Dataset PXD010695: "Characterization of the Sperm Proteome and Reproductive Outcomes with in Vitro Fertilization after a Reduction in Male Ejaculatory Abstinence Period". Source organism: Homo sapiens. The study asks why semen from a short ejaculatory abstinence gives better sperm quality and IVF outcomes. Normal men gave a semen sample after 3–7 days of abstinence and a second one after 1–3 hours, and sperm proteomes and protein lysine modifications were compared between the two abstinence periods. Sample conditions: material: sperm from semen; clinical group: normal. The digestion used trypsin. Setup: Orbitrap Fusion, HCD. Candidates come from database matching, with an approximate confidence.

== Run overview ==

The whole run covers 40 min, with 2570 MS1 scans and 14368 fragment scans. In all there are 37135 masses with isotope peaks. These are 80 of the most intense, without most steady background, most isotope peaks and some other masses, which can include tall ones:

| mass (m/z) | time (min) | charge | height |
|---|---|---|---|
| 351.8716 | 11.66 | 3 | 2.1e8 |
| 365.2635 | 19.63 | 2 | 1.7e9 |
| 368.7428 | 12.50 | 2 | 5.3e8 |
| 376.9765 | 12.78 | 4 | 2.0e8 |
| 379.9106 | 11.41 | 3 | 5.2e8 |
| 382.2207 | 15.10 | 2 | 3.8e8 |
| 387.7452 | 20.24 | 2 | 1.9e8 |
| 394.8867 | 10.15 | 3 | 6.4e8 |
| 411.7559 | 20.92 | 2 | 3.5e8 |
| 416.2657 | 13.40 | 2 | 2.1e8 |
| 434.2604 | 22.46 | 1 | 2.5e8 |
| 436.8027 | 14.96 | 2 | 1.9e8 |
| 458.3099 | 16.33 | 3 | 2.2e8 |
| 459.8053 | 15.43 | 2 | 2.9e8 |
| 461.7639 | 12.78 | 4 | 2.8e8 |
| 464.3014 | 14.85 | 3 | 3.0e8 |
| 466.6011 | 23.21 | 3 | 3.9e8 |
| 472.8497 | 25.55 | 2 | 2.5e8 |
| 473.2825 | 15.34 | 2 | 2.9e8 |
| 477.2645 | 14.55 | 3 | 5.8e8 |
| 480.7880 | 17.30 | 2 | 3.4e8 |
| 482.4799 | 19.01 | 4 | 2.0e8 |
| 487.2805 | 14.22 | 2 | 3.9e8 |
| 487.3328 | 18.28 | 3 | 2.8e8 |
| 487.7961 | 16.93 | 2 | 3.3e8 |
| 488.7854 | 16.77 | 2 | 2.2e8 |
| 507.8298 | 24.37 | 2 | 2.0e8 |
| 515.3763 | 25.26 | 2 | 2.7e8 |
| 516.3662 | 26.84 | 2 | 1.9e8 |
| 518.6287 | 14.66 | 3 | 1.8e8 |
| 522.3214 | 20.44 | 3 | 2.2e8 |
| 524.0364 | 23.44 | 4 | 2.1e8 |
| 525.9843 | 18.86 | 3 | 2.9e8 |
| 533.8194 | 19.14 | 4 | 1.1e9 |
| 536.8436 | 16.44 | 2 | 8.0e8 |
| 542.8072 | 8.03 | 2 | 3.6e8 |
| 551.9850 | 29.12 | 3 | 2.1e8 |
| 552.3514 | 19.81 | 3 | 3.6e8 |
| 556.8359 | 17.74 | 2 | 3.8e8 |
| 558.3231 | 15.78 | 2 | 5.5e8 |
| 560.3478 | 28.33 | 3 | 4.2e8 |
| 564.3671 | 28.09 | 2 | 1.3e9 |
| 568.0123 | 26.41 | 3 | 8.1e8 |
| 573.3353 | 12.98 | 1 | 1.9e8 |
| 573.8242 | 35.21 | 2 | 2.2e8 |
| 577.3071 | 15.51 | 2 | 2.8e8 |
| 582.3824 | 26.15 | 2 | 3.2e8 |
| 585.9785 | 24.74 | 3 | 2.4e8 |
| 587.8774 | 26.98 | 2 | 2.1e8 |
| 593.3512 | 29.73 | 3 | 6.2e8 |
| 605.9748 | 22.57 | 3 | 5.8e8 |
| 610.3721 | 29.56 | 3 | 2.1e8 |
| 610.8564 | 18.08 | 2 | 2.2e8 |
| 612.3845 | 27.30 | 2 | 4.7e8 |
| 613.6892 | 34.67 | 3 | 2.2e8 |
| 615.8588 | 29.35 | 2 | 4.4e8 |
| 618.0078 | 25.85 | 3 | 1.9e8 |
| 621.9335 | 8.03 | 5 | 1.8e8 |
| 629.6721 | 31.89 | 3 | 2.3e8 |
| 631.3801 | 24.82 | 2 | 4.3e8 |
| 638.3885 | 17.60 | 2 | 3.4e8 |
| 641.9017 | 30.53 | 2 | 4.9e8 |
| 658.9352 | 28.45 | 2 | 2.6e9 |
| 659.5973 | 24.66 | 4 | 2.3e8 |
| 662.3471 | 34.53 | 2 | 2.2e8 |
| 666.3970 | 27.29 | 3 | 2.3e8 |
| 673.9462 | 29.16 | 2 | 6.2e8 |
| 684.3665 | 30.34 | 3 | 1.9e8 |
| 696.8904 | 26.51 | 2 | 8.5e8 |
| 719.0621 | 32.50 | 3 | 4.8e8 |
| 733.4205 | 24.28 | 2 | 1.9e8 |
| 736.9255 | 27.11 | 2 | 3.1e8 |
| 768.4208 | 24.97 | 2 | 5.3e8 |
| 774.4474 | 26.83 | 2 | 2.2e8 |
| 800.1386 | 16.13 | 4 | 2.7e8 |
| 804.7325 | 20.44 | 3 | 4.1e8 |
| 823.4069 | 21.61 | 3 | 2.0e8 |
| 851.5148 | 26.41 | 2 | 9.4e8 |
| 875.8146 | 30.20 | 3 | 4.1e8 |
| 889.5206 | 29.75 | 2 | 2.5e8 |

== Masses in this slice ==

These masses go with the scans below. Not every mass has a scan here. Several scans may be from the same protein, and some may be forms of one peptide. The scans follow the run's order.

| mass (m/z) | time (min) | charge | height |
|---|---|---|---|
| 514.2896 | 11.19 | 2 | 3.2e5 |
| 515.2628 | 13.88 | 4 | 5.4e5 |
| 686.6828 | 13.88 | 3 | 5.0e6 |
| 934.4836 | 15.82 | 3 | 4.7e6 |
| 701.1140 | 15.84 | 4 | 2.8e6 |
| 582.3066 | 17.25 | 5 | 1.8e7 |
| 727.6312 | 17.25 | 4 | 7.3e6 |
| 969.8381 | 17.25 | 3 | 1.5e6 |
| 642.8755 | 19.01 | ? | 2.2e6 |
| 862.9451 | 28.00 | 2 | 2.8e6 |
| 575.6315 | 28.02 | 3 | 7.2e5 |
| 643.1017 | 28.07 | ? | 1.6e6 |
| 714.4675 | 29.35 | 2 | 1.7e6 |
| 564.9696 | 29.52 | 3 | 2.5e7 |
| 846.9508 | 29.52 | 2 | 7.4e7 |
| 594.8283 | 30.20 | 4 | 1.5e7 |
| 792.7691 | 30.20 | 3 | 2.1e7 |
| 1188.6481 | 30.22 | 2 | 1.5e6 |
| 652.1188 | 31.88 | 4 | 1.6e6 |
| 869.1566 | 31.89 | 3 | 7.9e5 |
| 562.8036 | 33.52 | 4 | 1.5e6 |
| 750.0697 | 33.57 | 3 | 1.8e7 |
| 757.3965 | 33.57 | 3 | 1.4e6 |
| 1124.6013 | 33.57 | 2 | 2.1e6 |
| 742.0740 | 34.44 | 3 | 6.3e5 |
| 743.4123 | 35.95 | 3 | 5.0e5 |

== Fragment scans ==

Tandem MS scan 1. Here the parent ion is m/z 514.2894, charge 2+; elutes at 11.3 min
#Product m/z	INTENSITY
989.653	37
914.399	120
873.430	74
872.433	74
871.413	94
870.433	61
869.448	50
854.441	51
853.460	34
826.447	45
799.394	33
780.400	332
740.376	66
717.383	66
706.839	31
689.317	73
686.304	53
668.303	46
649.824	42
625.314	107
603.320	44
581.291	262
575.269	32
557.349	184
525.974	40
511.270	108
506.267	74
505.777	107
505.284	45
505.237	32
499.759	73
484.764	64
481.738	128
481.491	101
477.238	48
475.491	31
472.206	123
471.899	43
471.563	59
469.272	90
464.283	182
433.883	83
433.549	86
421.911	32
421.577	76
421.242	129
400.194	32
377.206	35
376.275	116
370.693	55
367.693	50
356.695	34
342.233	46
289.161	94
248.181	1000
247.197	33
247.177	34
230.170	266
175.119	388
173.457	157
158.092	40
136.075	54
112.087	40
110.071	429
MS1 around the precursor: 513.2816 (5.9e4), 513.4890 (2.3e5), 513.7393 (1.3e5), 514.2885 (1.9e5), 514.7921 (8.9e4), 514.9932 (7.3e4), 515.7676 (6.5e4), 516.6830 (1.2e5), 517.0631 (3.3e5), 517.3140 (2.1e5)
Peak identities: none made
Leading candidate: unassigned

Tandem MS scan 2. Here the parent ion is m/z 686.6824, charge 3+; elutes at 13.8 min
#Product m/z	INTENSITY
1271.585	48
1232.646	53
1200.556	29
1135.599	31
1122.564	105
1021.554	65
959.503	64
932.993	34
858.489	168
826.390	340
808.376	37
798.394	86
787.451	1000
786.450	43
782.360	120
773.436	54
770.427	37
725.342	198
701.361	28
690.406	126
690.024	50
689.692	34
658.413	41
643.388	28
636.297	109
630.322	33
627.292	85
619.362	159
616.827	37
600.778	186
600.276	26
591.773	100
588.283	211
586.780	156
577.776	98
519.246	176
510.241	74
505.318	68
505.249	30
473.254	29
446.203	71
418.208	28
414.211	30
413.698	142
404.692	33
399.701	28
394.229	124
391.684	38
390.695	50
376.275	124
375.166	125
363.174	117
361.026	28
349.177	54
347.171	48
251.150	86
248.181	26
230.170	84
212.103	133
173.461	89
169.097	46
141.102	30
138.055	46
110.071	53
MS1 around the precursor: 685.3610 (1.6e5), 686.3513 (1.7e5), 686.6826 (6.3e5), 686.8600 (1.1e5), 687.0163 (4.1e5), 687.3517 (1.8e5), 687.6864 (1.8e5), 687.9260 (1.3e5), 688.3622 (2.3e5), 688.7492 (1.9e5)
Peak identities: 376.275 = y1 | 505.318 = y2 | 619.362 = y3 | 787.451 = y5 | 394.229 = y5^2+ | 858.489 = y6 | 1021.554 = y7 | 1135.599 = y8 | 1232.646 = y9 | 616.827 = y9^2+ | 473.254 = b2 | 588.283 = b3 | 725.342 = b4 | 363.174 = b4^2+ | 826.390 = b5 | 413.698 = b5^2+ | 519.246 = b7^2+ | 1200.556 = b8 | 600.778 = b8^2+ | 1271.585 = b9 | 636.297 = b9^2+ | 770.427 = y5-NH3 | 808.376 = b5-H2O | 404.692 = b5-H2O^2+ | 510.241 = b7-H2O^2+ | 591.773 = b8-H2O^2+ | 627.292 = b9-H2O^2+ | 798.394 = a5 | 141.102 = internal-AP-CO | 169.097 = internal-AP | 212.103 = internal-PN | 375.166 = internal-PNY | 446.203 = internal-PNYA | 110.071 = imm H | 230.170 = cleaved tag
Leading candidate: [TMT6plex]-NEDHTPNYAPANEK[TMT6plex] (99%)

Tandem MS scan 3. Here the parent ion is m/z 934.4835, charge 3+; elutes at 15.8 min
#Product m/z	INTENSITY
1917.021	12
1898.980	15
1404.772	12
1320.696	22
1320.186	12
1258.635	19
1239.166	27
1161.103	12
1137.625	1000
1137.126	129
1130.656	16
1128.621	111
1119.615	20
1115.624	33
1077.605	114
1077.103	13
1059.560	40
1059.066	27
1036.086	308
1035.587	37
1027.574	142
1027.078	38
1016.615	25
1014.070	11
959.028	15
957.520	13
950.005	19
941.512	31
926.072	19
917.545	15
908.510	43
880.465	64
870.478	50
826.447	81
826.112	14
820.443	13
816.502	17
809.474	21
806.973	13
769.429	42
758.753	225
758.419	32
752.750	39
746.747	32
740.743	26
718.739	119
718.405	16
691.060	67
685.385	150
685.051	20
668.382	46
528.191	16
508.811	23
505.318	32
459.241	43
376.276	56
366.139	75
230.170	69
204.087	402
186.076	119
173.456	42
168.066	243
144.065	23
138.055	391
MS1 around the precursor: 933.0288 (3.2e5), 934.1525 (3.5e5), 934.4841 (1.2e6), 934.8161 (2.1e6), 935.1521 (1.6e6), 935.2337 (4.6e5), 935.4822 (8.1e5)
Peak identities: 376.276 = y1 | 505.318 = y2 | 668.382 = y3 | 769.429 = y4 | 870.478 = y5 | 941.512 = y6 | 806.973 = y10^2+ | 459.241 = b2 | 816.502 = b3 | 917.545 = b4 | 1016.615 = b5 | 508.811 = b5^2+ | 1130.656 = b6 | 138.055 = HexNAc fragment oxonium | 144.065 = HexNAc fragment oxonium | 168.066 = HexNAc-2H2O oxonium | 186.076 = HexNAc-H2O oxonium | 204.087 = HexNAc oxonium | 366.139 = HexHexNAc oxonium | 528.191 = Hex2HexNAc oxonium | 691.060 = Y0^3+ | 758.753 = Y1^3+ | 826.447 = Y2^3+ | 880.465 = Y3^3+ | 1036.086 = Y0^2+ | 1137.625 = Y1^2+ | 1239.166 = Y2^2+ | 1320.186 = Y3^2+ | 230.170 = cleaved tag | 1320.696 = Y3^2+ iso1
Leading candidate: [TMT6plex]-NDK[TMT6plex]TVN[Glycan:HexNAc2Hex2]ATTYEK[TMT6plex] (90%)

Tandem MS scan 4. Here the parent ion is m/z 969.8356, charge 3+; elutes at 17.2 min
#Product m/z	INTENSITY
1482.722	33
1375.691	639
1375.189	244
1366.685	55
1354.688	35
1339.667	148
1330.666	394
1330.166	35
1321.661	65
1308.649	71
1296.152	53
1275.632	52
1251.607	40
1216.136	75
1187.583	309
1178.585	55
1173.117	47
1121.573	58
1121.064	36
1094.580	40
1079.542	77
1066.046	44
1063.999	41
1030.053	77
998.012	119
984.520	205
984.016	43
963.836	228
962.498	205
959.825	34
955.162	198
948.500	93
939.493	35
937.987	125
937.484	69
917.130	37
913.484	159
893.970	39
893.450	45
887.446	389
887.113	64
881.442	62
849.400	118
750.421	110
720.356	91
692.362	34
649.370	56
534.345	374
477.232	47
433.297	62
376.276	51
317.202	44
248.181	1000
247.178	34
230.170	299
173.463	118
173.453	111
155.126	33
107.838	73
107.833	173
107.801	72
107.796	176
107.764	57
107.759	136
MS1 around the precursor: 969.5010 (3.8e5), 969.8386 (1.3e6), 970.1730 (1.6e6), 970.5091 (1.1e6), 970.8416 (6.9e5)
Peak identities: 376.276 = y1 | 433.297 = y2 | 534.345 = y3 | 649.370 = y4 | 750.421 = y5 | 913.484 = y6 | 984.520 = y7 | 1121.573 = y8 | 1178.585 = y9 | 1366.685 = y11 | 893.970 = b13^2+ | 962.498 = b14^2+ | 998.012 = b15^2+ | 1079.542 = b16^2+ | 1187.583 = b18^2+ | 1121.064 = b17-H2O^2+ | 963.836 = parent-H2O^3+ | 692.362 = internal-K[TMT6plex]SC[Carbamidomethyl]S | 230.170 = cleaved tag
Leading candidate: [TMT6plex]-TK[TMT6plex]SC[Carbamidomethyl]SGVEFSTSGHAYTDTGK[TMT6plex] (99%)

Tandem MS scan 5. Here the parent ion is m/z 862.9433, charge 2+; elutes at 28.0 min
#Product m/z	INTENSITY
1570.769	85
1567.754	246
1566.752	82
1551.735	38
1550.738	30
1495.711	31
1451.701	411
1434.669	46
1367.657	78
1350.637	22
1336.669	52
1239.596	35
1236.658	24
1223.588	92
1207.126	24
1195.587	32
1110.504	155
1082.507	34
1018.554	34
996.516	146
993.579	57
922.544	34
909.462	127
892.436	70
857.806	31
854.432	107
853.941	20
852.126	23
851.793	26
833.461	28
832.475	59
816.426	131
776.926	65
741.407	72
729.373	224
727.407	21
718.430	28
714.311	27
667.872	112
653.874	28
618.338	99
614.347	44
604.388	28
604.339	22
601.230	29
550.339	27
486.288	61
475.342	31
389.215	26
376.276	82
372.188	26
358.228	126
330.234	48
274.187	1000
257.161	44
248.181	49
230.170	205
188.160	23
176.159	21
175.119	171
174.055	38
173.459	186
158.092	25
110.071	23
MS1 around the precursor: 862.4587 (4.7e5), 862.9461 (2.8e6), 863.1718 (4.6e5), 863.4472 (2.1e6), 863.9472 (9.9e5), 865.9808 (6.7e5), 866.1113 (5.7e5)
Peak identities: 175.119 = y1 | 274.187 = y2 | 389.215 = y3 | 996.516 = y7 | 1239.596 = y9 | 1367.657 = y10 | 358.228 = b1 | 486.288 = b2 | 614.347 = b3 | 729.373 = b4 | 892.436 = b5 | 1110.504 = b6 | 1223.588 = b7 | 1336.669 = b8 | 1451.701 = b9 | 158.092 = y1-NH3 | 257.161 = y2-NH3 | 372.188 = y3-NH3 | 816.426 = y6-NH3 | 1350.637 = y10-NH3 | 1434.669 = b9-NH3 | 330.234 = a1 | 1082.507 = a6 | 1195.587 = a7 | 853.941 = parent-H2O^2+ | 854.432 = parent-NH3^2+ | 230.170 = cleaved tag
Leading candidate: [TMT6plex]-QQQDYW[Dioxidation]LIDVR (90%)

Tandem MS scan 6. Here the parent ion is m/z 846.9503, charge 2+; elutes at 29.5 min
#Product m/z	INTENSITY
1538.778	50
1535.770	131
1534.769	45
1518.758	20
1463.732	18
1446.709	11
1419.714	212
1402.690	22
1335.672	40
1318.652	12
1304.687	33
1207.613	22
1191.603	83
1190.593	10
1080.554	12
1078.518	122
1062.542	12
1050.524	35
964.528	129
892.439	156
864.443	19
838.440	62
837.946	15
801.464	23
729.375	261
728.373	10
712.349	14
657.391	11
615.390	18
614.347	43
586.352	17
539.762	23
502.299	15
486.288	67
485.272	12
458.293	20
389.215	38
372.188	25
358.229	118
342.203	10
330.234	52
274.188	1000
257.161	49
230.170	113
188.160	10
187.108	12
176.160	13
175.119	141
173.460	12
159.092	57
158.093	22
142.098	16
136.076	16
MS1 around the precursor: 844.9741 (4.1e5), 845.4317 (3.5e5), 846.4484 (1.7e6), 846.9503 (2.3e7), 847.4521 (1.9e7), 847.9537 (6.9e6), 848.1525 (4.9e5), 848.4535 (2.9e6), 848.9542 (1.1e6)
Relative to scan 5, the neutral mass is about 31.99 Da lighter. Recurring here: that scan's b1, b2, b3, b4, b5, y1, y2 and y3. Shifted by that mass: scan 5's b6 to 1078.518, b7 to 1191.603, b8 to 1304.687, b9 to 1419.714, y7 to 964.528.
Peak identities: 175.119 = y1 | 274.188 = y2 | 389.215 = y3 | 502.299 = y4 | 615.390 = y5 | 801.464 = y6 | 964.528 = y7 | 1207.613 = y9 | 1335.672 = y10 | 358.229 = b1 | 486.288 = b2 | 614.347 = b3 | 729.375 = b4 | 892.439 = b5 | 1078.518 = b6 | 1191.603 = b7 | 1304.687 = b8 | 1419.714 = b9 | 158.093 = y1-NH3 | 257.161 = y2-NH3 | 372.188 = y3-NH3 | 485.272 = y4-NH3 | 1190.593 = y9-NH3 | 1318.652 = y10-NH3 | 712.349 = b4-NH3 | 1402.690 = b9-NH3 | 330.234 = a1 | 458.293 = a2 | 586.352 = a3 | 864.443 = a5 | 1050.524 = a6 | 837.946 = parent-H2O^2+ | 838.440 = parent-NH3^2+ | 342.203 = internal-LID | 136.076 = imm Y | 159.092 = imm W | 230.170 = cleaved tag
Leading candidate: [TMT6plex]-QQQDYWLIDVR (99%)

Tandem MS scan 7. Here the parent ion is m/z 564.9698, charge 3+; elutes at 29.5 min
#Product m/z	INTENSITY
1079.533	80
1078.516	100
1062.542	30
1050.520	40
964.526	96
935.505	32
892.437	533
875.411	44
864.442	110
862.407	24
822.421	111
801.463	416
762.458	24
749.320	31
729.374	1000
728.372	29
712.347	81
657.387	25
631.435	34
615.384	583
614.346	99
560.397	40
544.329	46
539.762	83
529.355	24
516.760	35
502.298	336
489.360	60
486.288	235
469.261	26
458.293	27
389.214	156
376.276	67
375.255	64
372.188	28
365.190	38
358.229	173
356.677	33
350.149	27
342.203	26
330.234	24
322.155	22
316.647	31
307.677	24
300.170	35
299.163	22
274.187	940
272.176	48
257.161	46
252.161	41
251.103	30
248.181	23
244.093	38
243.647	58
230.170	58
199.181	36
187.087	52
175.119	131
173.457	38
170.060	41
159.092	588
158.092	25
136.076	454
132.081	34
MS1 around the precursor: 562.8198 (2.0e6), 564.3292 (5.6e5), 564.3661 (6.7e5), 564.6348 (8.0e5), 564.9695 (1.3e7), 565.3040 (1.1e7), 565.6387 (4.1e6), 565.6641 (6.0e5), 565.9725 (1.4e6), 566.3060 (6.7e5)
Same neutral mass as scan 6, in a different charge state and at about the same time. Shared peaks include scan 6's b6, y1, y2, y3, y4, y5, y6 and y7.
Peak identities: 175.119 = y1 | 274.187 = y2 | 389.214 = y3 | 502.298 = y4 | 615.384 = y5 | 801.463 = y6 | 964.526 = y7 | 358.229 = b1 | 486.288 = b2 | 614.346 = b3 | 729.374 = b4 | 892.437 = b5 | 1078.516 = b6 | 158.092 = y1-NH3 | 257.161 = y2-NH3 | 372.188 = y3-NH3 | 469.261 = b2-NH3 | 712.347 = b4-NH3 | 875.411 = b5-NH3 | 330.234 = a1 | 458.293 = a2 | 864.442 = a5 | 1050.520 = a6 | 244.093 = internal-QD | 272.176 = internal-WL-CO | 300.170 = internal-WL | 322.155 = internal-YW-CO | 342.203 = internal-LID | 350.149 = internal-YW | 136.076 = imm Y | 159.092 = imm W | 230.170 = cleaved tag
Leading candidate: [TMT6plex]-QQQDYWLIDVR (99%)
Likely interfering peptide: [TMT6plex]-SQVYDLEAALK[TMT6plex]/3 at m/z 565.66, with 376.276 = y1 | 489.360 = y2 | 544.329 = b3 | 560.397 = y3 | 631.435 = y4 | 822.421 = b5 | 935.505 = b6

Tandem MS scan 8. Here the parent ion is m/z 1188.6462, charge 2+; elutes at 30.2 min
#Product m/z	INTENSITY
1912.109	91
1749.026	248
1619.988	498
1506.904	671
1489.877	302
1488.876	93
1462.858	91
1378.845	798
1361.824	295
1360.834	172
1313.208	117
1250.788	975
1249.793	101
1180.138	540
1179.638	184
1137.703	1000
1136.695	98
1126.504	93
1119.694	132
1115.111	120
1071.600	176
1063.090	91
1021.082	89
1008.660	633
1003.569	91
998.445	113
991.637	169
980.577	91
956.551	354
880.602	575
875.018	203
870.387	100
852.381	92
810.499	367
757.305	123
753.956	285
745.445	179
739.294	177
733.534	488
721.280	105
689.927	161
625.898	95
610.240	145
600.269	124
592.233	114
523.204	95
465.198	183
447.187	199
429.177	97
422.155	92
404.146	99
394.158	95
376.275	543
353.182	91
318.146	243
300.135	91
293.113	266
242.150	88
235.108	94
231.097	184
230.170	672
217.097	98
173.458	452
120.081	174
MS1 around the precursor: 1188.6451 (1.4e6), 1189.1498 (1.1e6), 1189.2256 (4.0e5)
Peak identities: 376.275 = y1 | 733.534 = y2 | 880.602 = y3 | 1008.660 = y4 | 1137.703 = y5 | 1250.788 = y6 | 1378.845 = y7 | 689.927 = y7^2+ | 1506.904 = y8 | 753.956 = y8^2+ | 1619.988 = y9 | 810.499 = y9^2+ | 1749.026 = y10 | 875.018 = y10^2+ | 1912.109 = y11 | 956.551 = y11^2+ | 1071.600 = y13^2+ | 1115.111 = y14^2+ | 235.108 = b2 | 465.198 = b4 | 757.305 = b6 | 870.387 = b7 | 998.445 = b8 | 1126.504 = b9 | 991.637 = y4-NH3 | 1119.694 = y5-H2O | 1360.834 = y7-H2O | 1361.824 = y7-NH3 | 1489.877 = y8-NH3 | 745.445 = y8-NH3^2+ | 1063.090 = y13-NH3^2+ | 217.097 = b2-H2O | 318.146 = b3-H2O | 447.187 = b4-H2O | 739.294 = b6-H2O | 852.381 = b7-H2O | 1179.638 = parent-H2O^2+ | 1180.138 = parent-NH3^2+ | 231.097 = internal-TE | 242.150 = internal-LQ | 293.113 = internal-EY | 394.158 = internal-TEY | 404.146 = internal-EYE-H2O | 422.155 = internal-EYE | 523.204 = internal-TEYE | 120.081 = imm F | 230.170 = cleaved tag
Leading candidate: FSTEYELQQLEQFK[TMT6plex]K[TMT6plex] (99%)

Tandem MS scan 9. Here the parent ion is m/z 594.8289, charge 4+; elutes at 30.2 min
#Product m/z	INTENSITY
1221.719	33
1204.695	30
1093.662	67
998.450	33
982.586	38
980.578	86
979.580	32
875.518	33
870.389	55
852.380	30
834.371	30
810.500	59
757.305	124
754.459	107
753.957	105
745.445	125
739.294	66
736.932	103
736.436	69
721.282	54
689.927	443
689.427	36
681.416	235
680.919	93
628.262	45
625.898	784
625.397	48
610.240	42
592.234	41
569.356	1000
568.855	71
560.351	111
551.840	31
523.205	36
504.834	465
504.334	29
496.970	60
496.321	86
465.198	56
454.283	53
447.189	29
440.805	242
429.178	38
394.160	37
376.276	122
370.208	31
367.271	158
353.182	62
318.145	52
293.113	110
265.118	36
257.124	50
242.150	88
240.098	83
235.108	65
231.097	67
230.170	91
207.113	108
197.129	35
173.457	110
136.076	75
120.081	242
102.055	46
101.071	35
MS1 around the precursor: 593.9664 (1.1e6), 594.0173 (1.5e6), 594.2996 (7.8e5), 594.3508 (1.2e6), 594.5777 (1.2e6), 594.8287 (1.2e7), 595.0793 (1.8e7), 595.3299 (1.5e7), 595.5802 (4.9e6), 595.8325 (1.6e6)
Same neutral mass as scan 8, at another charge and at about the same time. Recurring here: that scan's b4, b6, b7, b8, y1, y7^2+, y8^2+ and y9^2+.
Peak identities: 376.276 = y1 | 367.271 = y2^2+ | 440.805 = y3^2+ | 504.834 = y4^2+ | 569.356 = y5^2+ | 625.898 = y6^2+ | 689.927 = y7^2+ | 753.957 = y8^2+ | 810.500 = y9^2+ | 235.108 = b2 | 465.198 = b4 | 628.262 = b5 | 757.305 = b6 | 870.389 = b7 | 998.450 = b8 | 496.321 = y4-NH3^2+ | 560.351 = y5-H2O^2+ | 680.919 = y7-H2O^2+ | 681.416 = y7-NH3^2+ | 745.445 = y8-NH3^2+ | 318.145 = b3-H2O | 447.189 = b4-H2O | 739.294 = b6-H2O | 852.380 = b7-H2O | 207.113 = a2 | 231.097 = internal-TE | 242.150 = internal-LQ | 257.124 = internal-QQ | 265.118 = internal-EY-CO | 293.113 = internal-EY | 370.208 = internal-LQQ | 394.160 = internal-TEY | 523.205 = internal-TEYE | 101.071 = imm Q | 102.055 = imm E | 120.081 = imm F | 136.076 = imm Y | 230.170 = cleaved tag | 754.459 = y8^2+ iso1
Leading candidate: FSTEYELQQLEQFK[TMT6plex]K[TMT6plex] (99%)

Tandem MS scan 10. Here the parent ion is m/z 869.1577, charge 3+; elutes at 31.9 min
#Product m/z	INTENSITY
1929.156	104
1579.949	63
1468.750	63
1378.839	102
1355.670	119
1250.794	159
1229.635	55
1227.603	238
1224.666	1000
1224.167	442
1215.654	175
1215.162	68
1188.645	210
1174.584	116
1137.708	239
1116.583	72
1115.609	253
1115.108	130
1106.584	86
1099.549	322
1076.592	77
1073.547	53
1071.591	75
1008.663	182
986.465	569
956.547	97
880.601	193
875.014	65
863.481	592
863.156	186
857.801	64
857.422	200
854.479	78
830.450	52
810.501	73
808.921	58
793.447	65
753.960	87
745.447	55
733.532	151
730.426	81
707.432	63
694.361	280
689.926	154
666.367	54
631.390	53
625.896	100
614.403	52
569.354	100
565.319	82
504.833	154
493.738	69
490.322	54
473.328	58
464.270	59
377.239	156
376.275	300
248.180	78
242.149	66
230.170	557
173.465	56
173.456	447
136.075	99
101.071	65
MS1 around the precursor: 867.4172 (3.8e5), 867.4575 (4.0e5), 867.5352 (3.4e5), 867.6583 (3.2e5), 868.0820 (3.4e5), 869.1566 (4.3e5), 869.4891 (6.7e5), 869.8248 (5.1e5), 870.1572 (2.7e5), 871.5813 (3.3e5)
Relative to scan 9, the neutral mass is about 229.16 Da heavier. Recurring here: that scan's y1, y4^2+, y5^2+, y6^2+, y7^2+, y8^2+ and y9^2+. Moved by the same mass: scan 9's b2 to 464.270, b4 to 694.361, b5 to 857.422, b6 to 986.465, b7 to 1099.549.
Peak identities: 376.275 = y1 | 733.532 = y2 | 880.601 = y3 | 1008.663 = y4 | 504.833 = y4^2+ | 1137.708 = y5 | 569.354 = y5^2+ | 1250.794 = y6 | 625.896 = y6^2+ | 1378.839 = y7 | 689.926 = y7^2+ | 753.960 = y8^2+ | 810.501 = y9^2+ | 875.014 = y10^2+ | 956.547 = y11^2+ | 1071.591 = y13^2+ | 1115.108 = y14^2+ | 377.239 = b1 | 464.270 = b2 | 565.319 = b3 | 694.361 = b4 | 857.422 = b5 | 986.465 = b6 | 1099.549 = b7 | 1227.603 = b8 | 1355.670 = b9 | 1468.750 = b10 | 745.447 = y8-NH3^2+ | 1106.584 = b14-H2O^2+ | 666.367 = a4 | 863.156 = parent-H2O^3+ | 863.481 = parent-NH3^3+ | 242.149 = internal-LQ | 101.071 = imm Q | 136.075 = imm Y | 230.170 = cleaved tag | 1115.609 = y14^2+ iso1
Leading candidate: [TMT6plex]-FSTEYELQQLEQFK[TMT6plex]K[TMT6plex] (99%)

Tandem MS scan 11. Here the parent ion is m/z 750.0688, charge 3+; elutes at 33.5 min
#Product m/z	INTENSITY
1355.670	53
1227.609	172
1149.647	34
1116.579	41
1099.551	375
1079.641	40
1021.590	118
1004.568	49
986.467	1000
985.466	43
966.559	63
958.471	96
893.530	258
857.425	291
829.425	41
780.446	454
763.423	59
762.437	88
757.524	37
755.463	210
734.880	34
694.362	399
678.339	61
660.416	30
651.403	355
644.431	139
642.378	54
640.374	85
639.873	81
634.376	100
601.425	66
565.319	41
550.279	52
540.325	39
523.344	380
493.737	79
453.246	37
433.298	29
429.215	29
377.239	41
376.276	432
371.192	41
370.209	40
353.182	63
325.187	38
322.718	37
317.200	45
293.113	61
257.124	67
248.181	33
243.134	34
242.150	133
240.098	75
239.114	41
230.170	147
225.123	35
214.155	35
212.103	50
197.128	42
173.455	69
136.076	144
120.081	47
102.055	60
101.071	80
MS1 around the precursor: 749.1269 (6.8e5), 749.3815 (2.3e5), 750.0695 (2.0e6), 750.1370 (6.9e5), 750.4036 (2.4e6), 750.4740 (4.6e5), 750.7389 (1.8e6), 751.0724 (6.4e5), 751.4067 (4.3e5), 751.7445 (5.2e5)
Compared with scan 10, this peptide measures about 357.27 Da lighter. The peaks in common include scan 10's b3, b4, b5, b6, b7, b8, b9 and y1. Shifted by that mass: scan 10's y3 to 523.344 (y2 here), y4 to 651.403 (y3 here), y5 to 780.446 (y4 here), y6 to 893.530 (y5 here), y7 to 1021.590 (y6 here).
Peak identities: 376.276 = y1 | 523.344 = y2 | 651.403 = y3 | 780.446 = y4 | 893.530 = y5 | 1021.590 = y6 | 1149.647 = y7 | 377.239 = b1 | 565.319 = b3 | 694.362 = b4 | 857.425 = b5 | 986.467 = b6 | 1099.551 = b7 | 1227.609 = b8 | 1355.670 = b9 | 634.376 = y3-NH3 | 762.437 = y4-H2O | 763.423 = y4-NH3 | 1004.568 = y6-NH3 | 829.425 = a5 | 958.471 = a6 | 214.155 = internal-LQ-CO | 225.123 = internal-EL-H2O | 242.150 = internal-LQ | 243.134 = internal-EL | 257.124 = internal-QQ | 293.113 = internal-EY | 353.182 = internal-ELQ-H2O | 370.209 = internal-LQQ | 371.192 = internal-ELQ | 101.071 = imm Q | 102.055 = imm E | 120.081 = imm F | 136.076 = imm Y | 230.170 = cleaved tag
Leading candidate: [TMT6plex]-FSTEYELQQLEQFK[TMT6plex] (99%)

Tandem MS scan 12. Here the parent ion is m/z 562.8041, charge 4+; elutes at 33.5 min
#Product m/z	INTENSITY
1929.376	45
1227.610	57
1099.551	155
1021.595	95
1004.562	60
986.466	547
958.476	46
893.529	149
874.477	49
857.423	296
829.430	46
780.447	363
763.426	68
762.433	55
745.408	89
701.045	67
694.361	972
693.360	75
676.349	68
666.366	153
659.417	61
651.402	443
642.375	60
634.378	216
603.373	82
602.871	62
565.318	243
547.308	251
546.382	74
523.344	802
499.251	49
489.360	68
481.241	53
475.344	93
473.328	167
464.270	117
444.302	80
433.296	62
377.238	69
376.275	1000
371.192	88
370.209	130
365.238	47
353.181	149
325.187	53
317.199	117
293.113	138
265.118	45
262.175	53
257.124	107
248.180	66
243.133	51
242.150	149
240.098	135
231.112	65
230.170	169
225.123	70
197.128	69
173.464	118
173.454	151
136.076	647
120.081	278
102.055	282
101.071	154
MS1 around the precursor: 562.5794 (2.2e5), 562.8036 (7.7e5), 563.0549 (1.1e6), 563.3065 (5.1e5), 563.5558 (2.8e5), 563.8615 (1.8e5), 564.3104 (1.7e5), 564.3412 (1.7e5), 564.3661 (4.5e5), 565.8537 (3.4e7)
The same neutral mass as scan 11, at another charge and at about the same time. Shared peaks include that scan's b7, b8, y1, y2, y3, y4, y5 and y6.
Peak identities: 376.275 = y1 | 523.344 = y2 | 262.175 = y2^2+ | 651.402 = y3 | 780.447 = y4 | 893.529 = y5 | 1021.595 = y6 | 377.238 = b1 | 464.270 = b2 | 565.318 = b3 | 694.361 = b4 | 857.423 = b5 | 986.466 = b6 | 1099.551 = b7 | 1227.610 = b8 | 634.378 = y3-NH3 | 762.433 = y4-H2O | 1004.562 = y6-NH3 | 547.308 = b3-H2O | 676.349 = b4-H2O | 666.366 = a4 | 829.430 = a5 | 958.476 = a6 | 225.123 = internal-EL-H2O | 242.150 = internal-LQ | 243.133 = internal-EL | 257.124 = internal-QQ | 265.118 = internal-EY-CO | 293.113 = internal-EY | 353.181 = internal-ELQ-H2O | 370.209 = internal-LQQ | 371.192 = internal-ELQ | 499.251 = internal-ELQQ | 101.071 = imm Q | 102.055 = imm E | 120.081 = imm F | 136.076 = imm Y | 230.170 = cleaved tag
Leading candidate: [TMT6plex]-FSTEYELQQLEQFK[TMT6plex] (99%)

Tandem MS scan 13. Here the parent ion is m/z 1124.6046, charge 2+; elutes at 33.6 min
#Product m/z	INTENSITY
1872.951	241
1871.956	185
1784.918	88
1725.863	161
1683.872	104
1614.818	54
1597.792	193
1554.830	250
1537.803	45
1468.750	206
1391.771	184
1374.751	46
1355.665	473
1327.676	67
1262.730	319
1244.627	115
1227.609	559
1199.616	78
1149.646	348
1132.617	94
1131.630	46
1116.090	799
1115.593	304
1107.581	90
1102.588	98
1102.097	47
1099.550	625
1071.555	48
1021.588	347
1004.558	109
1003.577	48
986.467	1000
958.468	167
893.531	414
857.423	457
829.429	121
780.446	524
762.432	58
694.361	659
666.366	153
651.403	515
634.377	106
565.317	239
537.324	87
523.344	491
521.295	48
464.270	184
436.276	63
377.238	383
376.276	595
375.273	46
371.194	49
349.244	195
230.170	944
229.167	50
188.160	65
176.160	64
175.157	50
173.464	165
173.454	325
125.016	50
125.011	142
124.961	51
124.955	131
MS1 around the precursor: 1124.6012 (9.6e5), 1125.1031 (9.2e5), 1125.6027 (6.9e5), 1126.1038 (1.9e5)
The same neutral mass as scan 12, in a different charge state and at about the same time. The peaks in common include scan 12's b7, b8, y1, y2, y3, y4, y5 and y6.
Peak identities: 376.276 = y1 | 523.344 = y2 | 651.403 = y3 | 780.446 = y4 | 893.531 = y5 | 1021.588 = y6 | 1149.646 = y7 | 1262.730 = y8 | 1391.771 = y9 | 1554.830 = y10 | 1683.872 = y11 | 1784.918 = y12 | 1871.956 = y13 | 377.238 = b1 | 464.270 = b2 | 565.317 = b3 | 694.361 = b4 | 857.423 = b5 | 986.467 = b6 | 1099.550 = b7 | 1227.609 = b8 | 1355.665 = b9 | 1468.750 = b10 | 1597.792 = b11 | 1725.863 = b12 | 634.377 = y3-NH3 | 762.432 = y4-H2O | 1003.577 = y6-H2O | 1004.558 = y6-NH3 | 1131.630 = y7-H2O | 1132.617 = y7-NH3 | 1374.751 = y9-NH3 | 1537.803 = y10-NH3 | 349.244 = a1 | 436.276 = a2 | 537.324 = a3 | 666.366 = a4 | 829.429 = a5 | 958.468 = a6 | 1071.555 = a7 | 1199.616 = a8 | 1327.676 = a9 | 1115.593 = parent-H2O^2+ | 1116.090 = parent-NH3^2+ | 371.194 = internal-ELQ | 230.170 = cleaved tag | 1872.951 = y13 iso1
Leading candidate: [TMT6plex]-FSTEYELQQLEQFK[TMT6plex] (99%)

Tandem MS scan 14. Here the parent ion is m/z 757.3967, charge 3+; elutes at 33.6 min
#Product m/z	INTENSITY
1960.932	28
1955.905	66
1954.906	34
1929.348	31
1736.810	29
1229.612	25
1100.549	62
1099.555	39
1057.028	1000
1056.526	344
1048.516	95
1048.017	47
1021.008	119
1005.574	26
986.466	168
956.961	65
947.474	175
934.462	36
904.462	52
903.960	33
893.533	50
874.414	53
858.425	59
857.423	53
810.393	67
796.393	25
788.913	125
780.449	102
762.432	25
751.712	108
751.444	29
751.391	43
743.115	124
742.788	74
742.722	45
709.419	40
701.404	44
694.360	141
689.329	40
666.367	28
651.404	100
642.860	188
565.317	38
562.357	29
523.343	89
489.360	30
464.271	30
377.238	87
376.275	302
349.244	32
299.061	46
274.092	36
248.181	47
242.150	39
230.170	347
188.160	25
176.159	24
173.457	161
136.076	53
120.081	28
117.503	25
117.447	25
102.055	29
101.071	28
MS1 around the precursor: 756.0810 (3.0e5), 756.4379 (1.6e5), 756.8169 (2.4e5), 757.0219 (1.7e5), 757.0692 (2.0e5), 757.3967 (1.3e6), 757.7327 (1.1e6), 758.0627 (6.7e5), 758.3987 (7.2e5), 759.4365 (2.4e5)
Peak identities: none made
Leading candidate: unidentified

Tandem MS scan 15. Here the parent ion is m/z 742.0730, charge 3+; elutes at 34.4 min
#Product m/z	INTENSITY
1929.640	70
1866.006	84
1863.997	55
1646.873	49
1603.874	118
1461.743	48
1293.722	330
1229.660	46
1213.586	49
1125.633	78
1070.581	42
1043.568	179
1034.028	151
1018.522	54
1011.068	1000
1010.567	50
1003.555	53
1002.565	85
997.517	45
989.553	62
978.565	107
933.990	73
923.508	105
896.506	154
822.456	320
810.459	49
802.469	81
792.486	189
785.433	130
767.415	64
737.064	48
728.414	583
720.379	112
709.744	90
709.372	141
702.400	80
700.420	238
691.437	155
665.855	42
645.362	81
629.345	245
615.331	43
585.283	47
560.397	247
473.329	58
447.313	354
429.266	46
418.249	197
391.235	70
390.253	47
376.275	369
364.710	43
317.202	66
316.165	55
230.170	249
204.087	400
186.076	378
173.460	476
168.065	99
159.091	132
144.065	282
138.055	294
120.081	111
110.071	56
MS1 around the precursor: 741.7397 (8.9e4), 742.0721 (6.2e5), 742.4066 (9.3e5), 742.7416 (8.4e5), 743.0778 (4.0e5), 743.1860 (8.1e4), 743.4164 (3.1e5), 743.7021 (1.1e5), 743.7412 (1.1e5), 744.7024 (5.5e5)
Peak identities: 376.275 = y1 | 447.313 = y2 | 560.397 = y3 | 691.437 = y4 | 792.486 = y5 | 978.565 = y6 | 1125.633 = y7 | 1293.722 = y9 | 1603.874 = y12 | 317.202 = b1 | 418.249 = b2 | 629.345 = b4 | 728.414 = b5 | 896.506 = b7 | 1043.568 = b8 | 1229.660 = b9 | 1461.743 = b11 | 390.253 = a2 | 700.420 = a5 | 138.055 = HexNAc fragment oxonium | 144.065 = HexNAc fragment oxonium | 168.065 = HexNAc-2H2O oxonium | 186.076 = HexNAc-H2O oxonium | 204.087 = HexNAc oxonium | 1011.068 = Y0^2+ | 316.165 = internal-PAF | 120.081 = imm F | 159.091 = imm W | 230.170 = cleaved tag
Leading candidate: [TMT6plex]-STPNVPAFWTMLAK[TMT6plex] with O-linked sugar of composition HexNAc1 (+203.079 Da) (unlocalised) (90%)

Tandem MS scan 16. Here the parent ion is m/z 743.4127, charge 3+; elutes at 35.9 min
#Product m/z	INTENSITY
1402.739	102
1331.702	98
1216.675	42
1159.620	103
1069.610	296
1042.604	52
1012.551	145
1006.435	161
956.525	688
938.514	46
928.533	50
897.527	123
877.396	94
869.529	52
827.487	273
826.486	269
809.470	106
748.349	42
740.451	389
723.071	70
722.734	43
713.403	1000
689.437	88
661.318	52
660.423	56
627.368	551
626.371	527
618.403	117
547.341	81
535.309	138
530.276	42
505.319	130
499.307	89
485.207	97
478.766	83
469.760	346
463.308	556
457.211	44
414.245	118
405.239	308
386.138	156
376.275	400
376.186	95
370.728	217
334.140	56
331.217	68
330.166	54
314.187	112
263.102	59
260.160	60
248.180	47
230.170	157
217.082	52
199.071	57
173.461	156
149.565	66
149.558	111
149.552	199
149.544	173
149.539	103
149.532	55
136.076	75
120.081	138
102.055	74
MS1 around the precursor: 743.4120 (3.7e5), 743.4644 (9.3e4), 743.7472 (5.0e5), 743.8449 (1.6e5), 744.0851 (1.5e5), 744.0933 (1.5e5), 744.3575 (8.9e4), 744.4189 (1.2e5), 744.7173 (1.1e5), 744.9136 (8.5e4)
Peak identities: 376.275 = y1 | 463.308 = y2 | 626.371 = y3 | 713.403 = y4 | 826.486 = y5 | 897.527 = y6 | 1012.551 = y7 | 1159.620 = y8 | 331.217 = b1 | 499.307 = b3 | 627.368 = b4 | 740.451 = b5 | 827.487 = b6 | 956.525 = b7 | 1069.610 = b8 | 1216.675 = b9 | 1331.702 = b10 | 1402.739 = b11 | 809.470 = b6-H2O | 938.514 = b7-H2O | 928.533 = a7 | 199.071 = internal-SE-H2O | 217.082 = internal-SE | 263.102 = internal-FD | 330.166 = internal-ISE | 334.140 = internal-FDA | 376.186 = internal-LFD | 102.055 = imm E | 120.081 = imm F | 136.076 = imm Y | 230.170 = cleaved tag
Leading candidate: [TMT6plex]-TPAQISELFDAISYSK[TMT6plex] (99%)

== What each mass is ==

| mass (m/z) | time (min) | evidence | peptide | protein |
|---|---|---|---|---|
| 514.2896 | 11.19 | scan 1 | unknown | - |
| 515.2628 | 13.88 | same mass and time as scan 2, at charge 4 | [TMT6plex]-NEDHTPNYAPANEK[TMT6plex] | EQTN |
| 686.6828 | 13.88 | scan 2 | [TMT6plex]-NEDHTPNYAPANEK[TMT6plex] | EQTN |
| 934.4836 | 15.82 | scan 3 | [TMT6plex]-NDK[TMT6plex]TVN[Glycan:HexNAc2Hex2]ATTYEK[TMT6plex] | EQTN |
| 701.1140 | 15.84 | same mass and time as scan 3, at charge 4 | [TMT6plex]-NDK[TMT6plex]TVN[Glycan:HexNAc2Hex2]ATTYEK[TMT6plex] | EQTN |
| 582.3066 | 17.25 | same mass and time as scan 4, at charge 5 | [TMT6plex]-TK[TMT6plex]SC[Carbamidomethyl]SGVEFSTSGHAYTDTGK[TMT6plex] | VDAC3 |
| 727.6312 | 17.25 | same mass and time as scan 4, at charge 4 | [TMT6plex]-TK[TMT6plex]SC[Carbamidomethyl]SGVEFSTSGHAYTDTGK[TMT6plex] | VDAC3 |
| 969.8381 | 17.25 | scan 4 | [TMT6plex]-TK[TMT6plex]SC[Carbamidomethyl]SGVEFSTSGHAYTDTGK[TMT6plex] | VDAC3 |
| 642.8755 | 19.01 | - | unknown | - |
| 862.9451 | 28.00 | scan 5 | [TMT6plex]-QQQDYW[Dioxidation]LIDVR | ANPEP |
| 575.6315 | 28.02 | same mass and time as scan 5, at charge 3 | [TMT6plex]-QQQDYW[Dioxidation]LIDVR | ANPEP |
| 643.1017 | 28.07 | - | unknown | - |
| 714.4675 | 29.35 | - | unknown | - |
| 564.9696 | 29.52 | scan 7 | [TMT6plex]-QQQDYWLIDVR | ANPEP |
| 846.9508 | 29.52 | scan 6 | [TMT6plex]-QQQDYWLIDVR | ANPEP |
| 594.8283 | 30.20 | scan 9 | FSTEYELQQLEQFK[TMT6plex]K[TMT6plex] | ANPEP |
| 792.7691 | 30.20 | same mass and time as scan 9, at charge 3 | FSTEYELQQLEQFK[TMT6plex]K[TMT6plex] | ANPEP |
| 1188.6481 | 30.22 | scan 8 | FSTEYELQQLEQFK[TMT6plex]K[TMT6plex] | ANPEP |
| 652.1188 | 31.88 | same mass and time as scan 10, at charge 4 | [TMT6plex]-FSTEYELQQLEQFK[TMT6plex]K[TMT6plex] | ANPEP |
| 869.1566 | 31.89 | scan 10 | [TMT6plex]-FSTEYELQQLEQFK[TMT6plex]K[TMT6plex] | ANPEP |
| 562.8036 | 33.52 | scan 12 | [TMT6plex]-FSTEYELQQLEQFK[TMT6plex] | ANPEP |
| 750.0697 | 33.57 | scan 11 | [TMT6plex]-FSTEYELQQLEQFK[TMT6plex] | ANPEP |
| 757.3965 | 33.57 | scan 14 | unknown | - |
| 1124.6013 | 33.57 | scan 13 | [TMT6plex]-FSTEYELQQLEQFK[TMT6plex] | ANPEP |
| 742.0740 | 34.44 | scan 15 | [TMT6plex]-STPNVPAFWTMLAK[TMT6plex] + O-linked sugar of composition HexNAc1 (+203.079 Da) (site open) | EQTN |
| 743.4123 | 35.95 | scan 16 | [TMT6plex]-TPAQISELFDAISYSK[TMT6plex] | ANPEP |

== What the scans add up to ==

- Scans 2, 3 and 15: 3 peptides of Equatorin (EQTN, Q9NQ60). These scans cover residues 44-57, 96-107 and 127-140 of its 294 residues.
- Scans 5, 6, 7, 8, 9, 10, 11, 12, 13 and 16: 4 peptides of Aminopeptidase N (ANPEP, P15144). These scans cover residues 464-479, 596-606 and 909-923 of its 967 residues.